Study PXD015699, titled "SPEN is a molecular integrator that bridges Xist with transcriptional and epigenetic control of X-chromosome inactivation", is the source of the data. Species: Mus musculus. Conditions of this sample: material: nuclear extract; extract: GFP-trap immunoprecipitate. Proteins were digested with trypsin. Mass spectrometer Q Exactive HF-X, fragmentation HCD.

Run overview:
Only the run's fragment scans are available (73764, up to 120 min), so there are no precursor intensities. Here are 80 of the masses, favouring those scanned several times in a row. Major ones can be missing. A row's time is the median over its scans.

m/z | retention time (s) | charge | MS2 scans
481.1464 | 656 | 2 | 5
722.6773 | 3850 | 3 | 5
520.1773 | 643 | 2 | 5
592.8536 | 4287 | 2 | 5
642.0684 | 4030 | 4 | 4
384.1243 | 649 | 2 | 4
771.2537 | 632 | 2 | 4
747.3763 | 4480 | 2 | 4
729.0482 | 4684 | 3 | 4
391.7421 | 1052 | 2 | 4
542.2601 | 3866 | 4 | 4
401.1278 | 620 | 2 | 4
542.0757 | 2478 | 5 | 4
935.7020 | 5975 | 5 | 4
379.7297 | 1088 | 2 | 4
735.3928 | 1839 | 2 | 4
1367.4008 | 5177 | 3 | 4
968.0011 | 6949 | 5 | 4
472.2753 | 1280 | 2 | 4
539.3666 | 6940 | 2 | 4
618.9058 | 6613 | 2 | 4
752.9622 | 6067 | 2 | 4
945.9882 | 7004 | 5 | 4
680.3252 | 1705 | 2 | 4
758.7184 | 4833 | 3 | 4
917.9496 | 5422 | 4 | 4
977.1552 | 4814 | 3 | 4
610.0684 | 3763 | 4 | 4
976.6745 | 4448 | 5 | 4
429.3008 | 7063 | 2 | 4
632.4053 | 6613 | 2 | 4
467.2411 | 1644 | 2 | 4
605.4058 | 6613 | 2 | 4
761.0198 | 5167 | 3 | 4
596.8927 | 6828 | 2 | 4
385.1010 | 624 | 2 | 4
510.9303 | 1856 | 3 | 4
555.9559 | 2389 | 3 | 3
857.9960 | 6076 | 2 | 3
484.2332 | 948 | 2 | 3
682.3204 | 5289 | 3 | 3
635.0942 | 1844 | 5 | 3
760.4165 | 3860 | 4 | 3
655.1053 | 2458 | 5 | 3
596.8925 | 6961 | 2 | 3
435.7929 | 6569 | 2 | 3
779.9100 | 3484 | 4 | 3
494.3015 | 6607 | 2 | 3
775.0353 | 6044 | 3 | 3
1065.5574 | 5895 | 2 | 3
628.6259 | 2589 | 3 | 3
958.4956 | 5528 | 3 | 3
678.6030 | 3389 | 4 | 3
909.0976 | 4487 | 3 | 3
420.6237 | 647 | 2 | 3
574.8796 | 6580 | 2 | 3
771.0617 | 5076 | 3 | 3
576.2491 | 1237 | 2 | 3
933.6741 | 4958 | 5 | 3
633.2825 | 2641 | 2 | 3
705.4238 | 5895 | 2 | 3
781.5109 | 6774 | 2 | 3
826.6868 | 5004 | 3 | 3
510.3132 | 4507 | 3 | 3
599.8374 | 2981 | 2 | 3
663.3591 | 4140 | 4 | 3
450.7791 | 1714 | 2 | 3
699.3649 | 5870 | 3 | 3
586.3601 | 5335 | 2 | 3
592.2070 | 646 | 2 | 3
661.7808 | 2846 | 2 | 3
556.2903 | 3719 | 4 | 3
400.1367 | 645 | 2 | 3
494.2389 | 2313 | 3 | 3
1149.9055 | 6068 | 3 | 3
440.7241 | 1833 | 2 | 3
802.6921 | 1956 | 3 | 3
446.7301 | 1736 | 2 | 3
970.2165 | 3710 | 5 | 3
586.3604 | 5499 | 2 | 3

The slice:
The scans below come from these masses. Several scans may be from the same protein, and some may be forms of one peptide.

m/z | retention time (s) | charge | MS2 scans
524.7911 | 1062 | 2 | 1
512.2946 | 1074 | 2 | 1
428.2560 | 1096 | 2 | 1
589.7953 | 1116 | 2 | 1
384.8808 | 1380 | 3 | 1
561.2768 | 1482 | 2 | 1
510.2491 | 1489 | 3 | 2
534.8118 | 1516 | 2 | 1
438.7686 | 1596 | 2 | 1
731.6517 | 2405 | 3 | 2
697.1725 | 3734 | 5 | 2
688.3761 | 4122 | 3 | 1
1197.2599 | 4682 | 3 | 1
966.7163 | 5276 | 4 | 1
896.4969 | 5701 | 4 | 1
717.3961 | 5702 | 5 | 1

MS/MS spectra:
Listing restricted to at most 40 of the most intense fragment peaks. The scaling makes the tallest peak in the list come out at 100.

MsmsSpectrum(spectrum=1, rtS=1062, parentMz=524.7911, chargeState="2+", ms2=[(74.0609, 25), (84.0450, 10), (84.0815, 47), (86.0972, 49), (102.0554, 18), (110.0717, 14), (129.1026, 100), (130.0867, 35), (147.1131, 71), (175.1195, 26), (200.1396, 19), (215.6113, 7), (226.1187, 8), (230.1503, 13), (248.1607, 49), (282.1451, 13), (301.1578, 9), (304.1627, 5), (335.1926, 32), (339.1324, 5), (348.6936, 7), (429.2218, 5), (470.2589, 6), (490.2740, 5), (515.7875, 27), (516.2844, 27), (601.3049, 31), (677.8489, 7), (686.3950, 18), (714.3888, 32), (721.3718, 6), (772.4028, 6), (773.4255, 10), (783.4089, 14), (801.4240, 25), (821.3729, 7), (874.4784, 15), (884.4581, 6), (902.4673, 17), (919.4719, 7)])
Ions assigned: y1 +K 147.1131, y2 +T 248.1607, y3 +S 335.1926, b4 429.2218, b6 +AT 601.3049, b6^2 301.1578, b7 +L 714.3888, b8 +S 801.4240, b9 +T 902.4673, y1-H2O 129.1026, y1-NH3 130.0867, y2-H2O 230.1503, b7-H2O^2 348.6936, b8-H2O 783.4089, b9-H2O 884.4581, a7 686.3950, a8 773.4255, a9 874.4784, precursor-H2O^2 515.7875, precursor-NH3^2 516.2844, T immonium 74.0609, K-NH3 immonium 84.0815, L/I immonium 86.0972
Potential peptides:
1. RSNAATLSTK (secure)

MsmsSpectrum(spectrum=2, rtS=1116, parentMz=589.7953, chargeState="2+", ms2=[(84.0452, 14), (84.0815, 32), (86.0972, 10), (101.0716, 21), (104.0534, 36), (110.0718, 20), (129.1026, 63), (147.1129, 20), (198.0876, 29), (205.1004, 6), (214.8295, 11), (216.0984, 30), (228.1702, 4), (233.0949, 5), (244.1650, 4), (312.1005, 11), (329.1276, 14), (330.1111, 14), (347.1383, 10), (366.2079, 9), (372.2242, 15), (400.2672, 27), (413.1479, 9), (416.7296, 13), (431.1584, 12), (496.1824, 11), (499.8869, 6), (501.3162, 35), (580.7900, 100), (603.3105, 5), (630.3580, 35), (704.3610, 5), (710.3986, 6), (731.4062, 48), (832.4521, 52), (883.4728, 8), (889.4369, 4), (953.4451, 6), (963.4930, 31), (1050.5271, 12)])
Ions assigned: y1 +K 147.1129, y3 +PR 400.2672, y4 +T 501.3162, y5 +E 630.3580, y6 +T 731.4062, y6^2 366.2079, y7 +T 832.4521, y7^2 416.7296, y8 +M 963.4930, y9 +S 1050.5271, b2 +QS 216.0984, b3 +M 347.1383, y1-H2O 129.1026, b2-H2O 198.0876, b3-H2O 329.1276, b3-NH3 330.1111, b4-NH3 431.1584, a1 101.0716, precursor-H2O^2 580.7900, internal MT-CO 205.1004, internal MT 233.0949, E-H2O immonium 84.0452, K-NH3 immonium 84.0815, M immonium 104.0534
Potential peptides:
1. QSMTTETPRK (secure)

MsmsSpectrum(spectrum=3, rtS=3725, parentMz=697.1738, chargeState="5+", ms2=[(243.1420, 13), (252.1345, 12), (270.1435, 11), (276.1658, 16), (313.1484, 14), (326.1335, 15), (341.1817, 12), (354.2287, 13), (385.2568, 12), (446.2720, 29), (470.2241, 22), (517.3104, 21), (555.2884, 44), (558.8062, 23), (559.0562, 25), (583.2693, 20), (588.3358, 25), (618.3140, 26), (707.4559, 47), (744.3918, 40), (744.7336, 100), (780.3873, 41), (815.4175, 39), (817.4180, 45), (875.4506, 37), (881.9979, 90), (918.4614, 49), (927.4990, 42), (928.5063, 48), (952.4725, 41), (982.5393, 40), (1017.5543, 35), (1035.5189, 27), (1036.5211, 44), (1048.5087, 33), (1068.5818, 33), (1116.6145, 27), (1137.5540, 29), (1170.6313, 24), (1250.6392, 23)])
Ions assigned: y3 +PLR 385.2568, y6 +PPK 707.4559, y6^2 354.2287, y15^2 881.9979, y15^3 588.3358, y18^2 +AAE 1017.5543, y20^2 +PT 1116.6145, y20^3 744.7336, b2 +NK 243.1420, b5 +PSQ 555.2884, b10 1137.5540, b11 +L 1250.6392, internal PTA-H2O 252.1345, internal PTA 270.1435, internal PSQ 313.1484, internal PTAA 341.1817, internal PTAAE 470.2241, internal PLQED 583.2693
Potential peptides:
1. NKPSQPLQEDLPTAAEPLMEVTKQEPPKPLR (probable)

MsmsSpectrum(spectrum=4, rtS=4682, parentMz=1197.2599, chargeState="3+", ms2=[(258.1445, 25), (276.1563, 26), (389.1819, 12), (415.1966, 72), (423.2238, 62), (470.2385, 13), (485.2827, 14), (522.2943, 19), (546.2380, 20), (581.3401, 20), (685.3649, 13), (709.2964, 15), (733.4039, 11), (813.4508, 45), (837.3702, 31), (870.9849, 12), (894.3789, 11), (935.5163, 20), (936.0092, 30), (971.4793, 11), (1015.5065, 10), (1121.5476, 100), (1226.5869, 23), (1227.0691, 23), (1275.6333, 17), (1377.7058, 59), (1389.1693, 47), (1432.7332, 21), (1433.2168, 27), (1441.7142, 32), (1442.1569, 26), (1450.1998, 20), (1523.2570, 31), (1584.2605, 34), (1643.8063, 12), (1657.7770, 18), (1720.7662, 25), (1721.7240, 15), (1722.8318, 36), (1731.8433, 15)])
Ions assigned: y2 +EK 276.1563, y3 +F 423.2238, y4 +V 522.2943, y5 +Y 685.3649, y6 +K 813.4508, y14^2 870.9849, y15^2 +E 935.5163, b3 +LDW 415.1966, b4 +M 546.2380, b5 +Y 709.2964, b6 +Q 837.3702, b7 +G 894.3789, b15 1720.7662, b21^2 1226.5869, b24^2 +PID 1389.1693, b27^2 +KYV 1584.2605, b28^2 +F 1657.7770, y2-H2O 258.1445, y25-NH3^2 1432.7332
Potential peptides:
1. LDWMYQGPGGMVNRDEYLLGRPIDKYVFEK (probable)

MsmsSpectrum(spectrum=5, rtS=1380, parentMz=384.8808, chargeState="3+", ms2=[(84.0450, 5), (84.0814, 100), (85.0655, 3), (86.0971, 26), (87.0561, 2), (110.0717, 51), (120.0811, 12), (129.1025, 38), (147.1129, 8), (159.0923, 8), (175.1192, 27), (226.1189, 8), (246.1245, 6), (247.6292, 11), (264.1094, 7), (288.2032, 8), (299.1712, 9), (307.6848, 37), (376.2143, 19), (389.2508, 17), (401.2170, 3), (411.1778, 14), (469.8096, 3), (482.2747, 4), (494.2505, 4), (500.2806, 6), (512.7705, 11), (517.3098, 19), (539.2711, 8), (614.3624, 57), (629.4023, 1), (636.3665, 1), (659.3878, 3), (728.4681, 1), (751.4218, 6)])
Ions assigned: y1 +R 175.1192, y2 +L 288.2032, y3 +T 389.2508, y4 +Q 517.3098, y5 +P 614.3624, y5^2 307.6848, y6 +H 751.4218, y6^2 376.2143, y8^2 +SW 512.7705, b4 539.2711, y4-NH3 500.2806, y5-NH3^2 299.1712, internal PQ 226.1189, internal SWH 411.1778, Q-NH3 immonium 84.0450, K-NH3 immonium 84.0814, L/I immonium 86.0971, H immonium 110.0717, W immonium 159.0923
Potential peptides:
1. KSWHPQTLR (secure)

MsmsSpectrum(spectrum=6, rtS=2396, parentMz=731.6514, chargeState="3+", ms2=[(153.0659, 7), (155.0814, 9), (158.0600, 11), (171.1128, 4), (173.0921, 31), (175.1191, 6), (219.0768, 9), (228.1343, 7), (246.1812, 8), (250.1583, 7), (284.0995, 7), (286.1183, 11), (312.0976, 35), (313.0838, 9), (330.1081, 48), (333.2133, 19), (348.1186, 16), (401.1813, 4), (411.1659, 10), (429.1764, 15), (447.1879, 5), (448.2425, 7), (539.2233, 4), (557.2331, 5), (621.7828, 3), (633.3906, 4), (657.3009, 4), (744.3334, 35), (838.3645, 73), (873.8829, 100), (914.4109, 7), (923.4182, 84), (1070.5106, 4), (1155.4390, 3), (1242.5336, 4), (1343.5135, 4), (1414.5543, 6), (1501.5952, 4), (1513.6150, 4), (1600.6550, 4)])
Ions assigned: none made
Potential peptides: no peptide assigned

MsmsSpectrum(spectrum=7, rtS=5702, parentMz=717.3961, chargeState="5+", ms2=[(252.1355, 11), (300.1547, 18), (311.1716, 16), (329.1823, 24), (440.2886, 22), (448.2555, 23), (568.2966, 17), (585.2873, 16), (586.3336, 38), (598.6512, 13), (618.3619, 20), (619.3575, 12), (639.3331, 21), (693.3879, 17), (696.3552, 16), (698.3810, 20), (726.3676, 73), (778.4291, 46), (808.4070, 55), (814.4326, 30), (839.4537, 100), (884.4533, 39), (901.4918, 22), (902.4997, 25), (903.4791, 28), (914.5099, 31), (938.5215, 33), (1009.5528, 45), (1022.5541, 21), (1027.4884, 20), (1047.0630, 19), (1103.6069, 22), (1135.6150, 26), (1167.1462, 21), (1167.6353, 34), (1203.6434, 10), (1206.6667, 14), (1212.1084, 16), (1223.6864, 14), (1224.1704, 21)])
Ions assigned: y5 639.3331, y6 +S 726.3676, y7 +L 839.4537, y8 +V 938.5215, y9 +A 1009.5528, b20^2 1167.1462, b20^3 778.4291, b21^2 +L 1223.6864, y5-H2O^2 311.1716
Potential peptides:
1. LQLGLHLQGKEPSYLERLEQLQAVLSSYLEK (uncertain)

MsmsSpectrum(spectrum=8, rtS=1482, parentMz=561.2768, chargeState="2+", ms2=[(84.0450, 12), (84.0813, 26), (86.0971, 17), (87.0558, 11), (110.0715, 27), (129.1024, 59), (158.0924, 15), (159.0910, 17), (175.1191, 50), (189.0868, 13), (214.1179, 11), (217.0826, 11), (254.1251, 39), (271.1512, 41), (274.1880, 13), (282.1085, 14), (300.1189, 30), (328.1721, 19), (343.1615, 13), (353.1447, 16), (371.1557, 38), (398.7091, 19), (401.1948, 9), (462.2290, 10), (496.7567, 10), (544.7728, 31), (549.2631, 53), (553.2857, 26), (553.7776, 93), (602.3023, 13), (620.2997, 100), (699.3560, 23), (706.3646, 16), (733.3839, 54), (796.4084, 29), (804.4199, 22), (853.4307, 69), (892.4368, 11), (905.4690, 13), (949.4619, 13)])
Ions assigned: y1 +R 175.1191, y4 +TGE 462.2290, y5 +S 549.2631, y6 +A 620.2997, y7 +L 733.3839, y8 +A 804.4199, y9 +T 905.4690, y10^2 +S 496.7567, b2 +ES 217.0826, y1-NH3 158.0924, b3-H2O 300.1189, b4-H2O 371.1557, a2 189.0868, E-H2O immonium 84.0450, L/I immonium 86.0971
Potential peptides:
1. ESTALASTGER (secure)

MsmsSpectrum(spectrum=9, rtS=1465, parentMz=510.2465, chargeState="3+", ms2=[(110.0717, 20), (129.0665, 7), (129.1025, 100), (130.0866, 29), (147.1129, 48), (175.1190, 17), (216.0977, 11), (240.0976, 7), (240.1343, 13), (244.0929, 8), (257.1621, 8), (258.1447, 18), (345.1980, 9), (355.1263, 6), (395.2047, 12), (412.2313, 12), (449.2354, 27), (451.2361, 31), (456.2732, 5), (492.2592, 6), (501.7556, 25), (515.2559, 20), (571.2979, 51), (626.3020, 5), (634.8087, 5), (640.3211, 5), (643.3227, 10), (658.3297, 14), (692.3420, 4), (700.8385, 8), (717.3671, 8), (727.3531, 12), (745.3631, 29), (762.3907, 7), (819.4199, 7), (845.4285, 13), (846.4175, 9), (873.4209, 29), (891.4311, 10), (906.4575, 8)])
Ions assigned: y1 +R 175.1190, y5^2 345.1980, y7^2 +PD 451.2361, y10^2 +QQQ 643.3227, y11^2 +D 700.8385, b2 +QD 244.0929, y10-NH3^2 634.8087, b3-NH3 355.1263, a2 216.0977
Potential peptides:
1. QDQQQPDRPFNR (secure)
Another precursor seems to contribute: RLWDSSQK (2+, m/z 510.27): y1 147.1129, y4 449.2354, b3 456.2732, b4 571.2979, b5 658.3297, b6 745.3631, b7 873.4209

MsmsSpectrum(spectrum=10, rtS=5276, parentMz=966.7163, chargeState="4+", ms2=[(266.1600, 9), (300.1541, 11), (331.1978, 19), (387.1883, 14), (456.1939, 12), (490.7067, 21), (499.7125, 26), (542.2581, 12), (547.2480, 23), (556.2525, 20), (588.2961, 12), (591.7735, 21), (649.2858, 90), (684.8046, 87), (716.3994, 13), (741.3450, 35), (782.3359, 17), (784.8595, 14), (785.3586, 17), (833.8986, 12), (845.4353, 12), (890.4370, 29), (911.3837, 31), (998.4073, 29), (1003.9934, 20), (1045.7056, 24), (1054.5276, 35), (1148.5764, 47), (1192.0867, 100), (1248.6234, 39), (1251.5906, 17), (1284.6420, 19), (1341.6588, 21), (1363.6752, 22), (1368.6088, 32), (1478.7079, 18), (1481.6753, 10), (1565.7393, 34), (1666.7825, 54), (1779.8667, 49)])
Ions assigned: y3 +SPK 331.1978, y5 +QE 588.2961, y6 +K 716.3994, y7 +E 845.4353, y11 1363.6752, y12 +D 1478.7079, y13 +S 1565.7393, y14 +T 1666.7825, y14^2 833.8986, y15 +L 1779.8667, y15^2 890.4370, y17^2 +NI 1003.9934, y18^2 +T 1054.5276, y20^2 +ST 1148.5764, y21^2 +S 1192.0867, y22^2 +L 1248.6234, y24^2 +DA 1341.6588, b2 +KH 266.1600, b7 782.3359, b8 +E 911.3837, b8^2 456.1939, b9 +S 998.4073, b9^2 499.7125, b10^2 +L 556.2525, b11^2 +A 591.7735, b12^2 +D 649.2858, b13 +A 1368.6088, b13^2 684.8046, b14 +L 1481.6753, b14^2 741.3450, b15^2 +S 784.8595, b9-H2O^2 490.7067, b10-H2O^2 547.2480, internal LAD 300.1541, internal EEK 387.1883, b15^2 M+1 785.3586
Potential peptides:
1. KHSDNEAESLADALSSTTNILTSDLFEEEKQESPK (secure)

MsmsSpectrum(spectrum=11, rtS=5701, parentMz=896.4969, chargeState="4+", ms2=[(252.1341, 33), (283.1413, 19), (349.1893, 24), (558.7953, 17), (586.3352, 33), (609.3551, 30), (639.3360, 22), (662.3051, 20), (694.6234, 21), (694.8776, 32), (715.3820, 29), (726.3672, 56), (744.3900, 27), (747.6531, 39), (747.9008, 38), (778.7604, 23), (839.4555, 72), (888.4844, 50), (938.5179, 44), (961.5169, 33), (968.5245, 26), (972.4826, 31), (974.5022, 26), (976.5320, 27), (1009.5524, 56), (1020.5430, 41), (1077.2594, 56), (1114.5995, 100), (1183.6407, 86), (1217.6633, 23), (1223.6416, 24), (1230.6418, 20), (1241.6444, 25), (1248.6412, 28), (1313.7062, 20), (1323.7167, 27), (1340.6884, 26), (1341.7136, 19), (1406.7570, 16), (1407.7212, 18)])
Ions assigned: y5 639.3360, y6 +S 726.3672, y7 +L 839.4555, y8 +V 938.5179, y9 +A 1009.5524, y20^2 1183.6407, y23^2 +GKE 1340.6884, y29^3 1114.5995, b11^2 609.3551
Potential peptides:
1. LQLGLHLQGKEPSYLERLEQLQAVLSSYLEK (probable)

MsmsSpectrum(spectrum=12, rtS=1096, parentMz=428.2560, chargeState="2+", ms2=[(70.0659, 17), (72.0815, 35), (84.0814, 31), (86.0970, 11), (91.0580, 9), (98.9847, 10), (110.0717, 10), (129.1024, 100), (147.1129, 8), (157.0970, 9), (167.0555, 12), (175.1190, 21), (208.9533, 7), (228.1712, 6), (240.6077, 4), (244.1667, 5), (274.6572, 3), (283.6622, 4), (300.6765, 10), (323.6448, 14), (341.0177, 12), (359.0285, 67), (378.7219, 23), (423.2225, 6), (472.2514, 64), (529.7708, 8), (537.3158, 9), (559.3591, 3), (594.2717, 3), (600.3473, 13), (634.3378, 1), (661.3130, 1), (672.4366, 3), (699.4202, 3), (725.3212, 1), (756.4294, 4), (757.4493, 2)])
Ions assigned: y1 +R 175.1190, y4 +PAE 472.2514, y5 +K 600.3473, y5^2 300.6765, y6 +V 699.4202, y7 +G 756.4294, y7^2 378.7219, b2 +VG 157.0970, a2 129.1024, a3 228.1712, P immonium 70.0659, V immonium 72.0815, K-NH3 immonium 84.0814
Potential peptides:
1. VGVKPAER (secure)

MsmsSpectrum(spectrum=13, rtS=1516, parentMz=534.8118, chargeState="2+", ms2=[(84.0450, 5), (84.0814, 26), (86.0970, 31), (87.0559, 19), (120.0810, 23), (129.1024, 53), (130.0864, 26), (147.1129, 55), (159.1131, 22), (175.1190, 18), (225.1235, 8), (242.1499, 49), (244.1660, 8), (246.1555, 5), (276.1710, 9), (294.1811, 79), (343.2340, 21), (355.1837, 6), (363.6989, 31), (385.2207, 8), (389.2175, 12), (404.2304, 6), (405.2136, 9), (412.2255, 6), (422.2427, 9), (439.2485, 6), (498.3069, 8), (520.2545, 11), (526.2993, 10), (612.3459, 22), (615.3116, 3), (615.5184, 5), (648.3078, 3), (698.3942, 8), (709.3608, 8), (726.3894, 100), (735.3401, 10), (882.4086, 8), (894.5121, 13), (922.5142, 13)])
Ions assigned: y1 +K 147.1129, y3 +PV 343.2340, b3 +REV 385.2207, b4 +L 498.3069, b5 +N 612.3459, b6 +N 726.3894, b6^2 363.6989, b7^2 +P 412.2255, b8 +V 922.5142, y1-H2O 129.1024, y1-NH3 130.0864, y8-H2O 894.5121, b6-NH3 709.3608, b6-NH3^2 355.1837, a6 698.3942, precursor-NH3^2 526.2993, E-H2O immonium 84.0450, K-NH3 immonium 84.0814, L/I immonium 86.0970, N immonium 87.0559
Potential peptides:
1. REVLNNPVK (secure)

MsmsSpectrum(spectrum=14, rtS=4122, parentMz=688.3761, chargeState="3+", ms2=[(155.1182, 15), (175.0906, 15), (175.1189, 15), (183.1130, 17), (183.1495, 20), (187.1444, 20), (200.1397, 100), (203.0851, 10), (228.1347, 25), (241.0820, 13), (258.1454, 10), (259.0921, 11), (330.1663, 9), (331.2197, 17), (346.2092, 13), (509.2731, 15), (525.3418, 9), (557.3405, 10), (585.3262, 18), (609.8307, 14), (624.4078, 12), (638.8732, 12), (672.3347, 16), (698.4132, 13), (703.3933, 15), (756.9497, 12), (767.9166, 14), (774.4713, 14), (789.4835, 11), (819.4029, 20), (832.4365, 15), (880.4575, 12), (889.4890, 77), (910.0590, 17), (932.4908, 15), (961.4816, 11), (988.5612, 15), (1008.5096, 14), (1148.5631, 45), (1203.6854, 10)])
Ions assigned: y1 +R 175.1189, y8 889.4890, y9 +V 988.5612, y11 +SK 1203.6854, y14^2 +PVL 756.9497, b2 +MA 203.0851, a2 175.0906, internal PVLSK 525.3418, internal PVLSKV 624.4078
Potential peptides:
1. MANSFPVLSKVPGYGLQVR (probable)

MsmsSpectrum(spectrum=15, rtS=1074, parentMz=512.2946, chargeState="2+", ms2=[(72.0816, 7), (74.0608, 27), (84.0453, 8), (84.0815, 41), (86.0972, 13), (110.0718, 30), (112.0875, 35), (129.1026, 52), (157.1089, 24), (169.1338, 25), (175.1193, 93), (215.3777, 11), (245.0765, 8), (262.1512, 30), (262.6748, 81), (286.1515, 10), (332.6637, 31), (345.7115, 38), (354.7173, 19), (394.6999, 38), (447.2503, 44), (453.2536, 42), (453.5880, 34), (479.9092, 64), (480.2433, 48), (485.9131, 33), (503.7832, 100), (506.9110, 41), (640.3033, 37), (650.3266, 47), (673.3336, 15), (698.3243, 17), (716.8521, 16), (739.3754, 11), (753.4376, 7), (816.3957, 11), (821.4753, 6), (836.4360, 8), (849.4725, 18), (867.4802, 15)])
Ions assigned: y1 +R 175.1193, y6 753.4376, y7 +N 867.4802, b7 849.4725, y1-H2O 157.1089, y2-NH3 286.1515, a7 821.4753, precursor-NH3^2 503.7832, Q-NH3 immonium 84.0453, L/I immonium 86.0972, H immonium 110.0718, R-NH3 immonium 112.0875
Potential peptides:
1. RNIHSLQR (uncertain)

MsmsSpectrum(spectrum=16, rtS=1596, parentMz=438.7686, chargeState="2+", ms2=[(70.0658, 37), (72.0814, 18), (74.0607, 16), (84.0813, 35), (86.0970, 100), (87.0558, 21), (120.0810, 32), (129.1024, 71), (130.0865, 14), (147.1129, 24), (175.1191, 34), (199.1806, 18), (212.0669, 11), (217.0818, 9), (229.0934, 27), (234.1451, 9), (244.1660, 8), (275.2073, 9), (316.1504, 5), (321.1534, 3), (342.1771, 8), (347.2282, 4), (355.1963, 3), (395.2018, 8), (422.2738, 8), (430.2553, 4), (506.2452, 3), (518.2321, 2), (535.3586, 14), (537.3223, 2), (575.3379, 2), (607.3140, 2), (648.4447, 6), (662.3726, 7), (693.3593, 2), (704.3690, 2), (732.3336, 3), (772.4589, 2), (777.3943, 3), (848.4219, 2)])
Ions assigned: y1 +K 147.1129, y2 +K 275.2073, y3 +F 422.2738, y4 +L 535.3586, y5 +I 648.4447, b2 +NN 229.0934, b3 +I 342.1771, y1-H2O 129.1024, y1-NH3 130.0865, b2-NH3 212.0669, a1 87.0558, precursor-NH3^2 430.2553, K-NH3 immonium 84.0813, L/I immonium 86.0970, F immonium 120.0810
Potential peptides:
1. NNILFKK (secure)

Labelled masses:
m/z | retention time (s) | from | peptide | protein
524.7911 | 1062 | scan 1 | RSNAATLSTK | Phf3
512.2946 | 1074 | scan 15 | RNIHSLQR (uncertain) | Cwc25, if the peptide is right
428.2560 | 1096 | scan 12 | VGVKPAER | Phf3
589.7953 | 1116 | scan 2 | QSMTTETPRK | Phf3
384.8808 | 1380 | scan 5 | KSWHPQTLR | Cwc25
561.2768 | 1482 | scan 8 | ESTALASTGER | Phf3
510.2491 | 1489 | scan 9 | QDQQQPDRPFNR | Phf3
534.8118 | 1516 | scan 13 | REVLNNPVK | Cwc25
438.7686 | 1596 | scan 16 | NNILFKK | Phf3
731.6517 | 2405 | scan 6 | no label | -
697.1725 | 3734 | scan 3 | NKPSQPLQEDLPTAAEPLMEVTKQEPPKPLR | Phf3
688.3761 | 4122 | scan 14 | MANSFPVLSKVPGYGLQVR | Cwc25
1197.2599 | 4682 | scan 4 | LDWMYQGPGGMVNRDEYLLGRPIDKYVFEK | Cwc25
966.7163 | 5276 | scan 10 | KHSDNEAESLADALSSTTNILTSDLFEEEKQESPK | Phf3
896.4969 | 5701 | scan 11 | LQLGLHLQGKEPSYLERLEQLQAVLSSYLEK | Wdr18
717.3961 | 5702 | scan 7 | LQLGLHLQGKEPSYLERLEQLQAVLSSYLEK (uncertain) | Wdr18, if the peptide is right

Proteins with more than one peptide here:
- Scans 1, 2, 3, 8, 9, 10, 12 and 16: 8 peptides of PHD finger protein 3 (Phf3, B2RQG2). These scans cover residues 149-158, 170-177, 477-486, 858-868, 972-978, 1125-1159, 1389-1419 and 1888-1899 of its 2025 residues.
- Scans 4, 5, 13 and 14: 4 peptides of Pre-mRNA-splicing factor CWC25 homolog (Cwc25, Q9DBF7). These scans cover residues 10-18, 70-99, 151-159 and 214-232 of its 416 residues. Scan 15 may belong here too.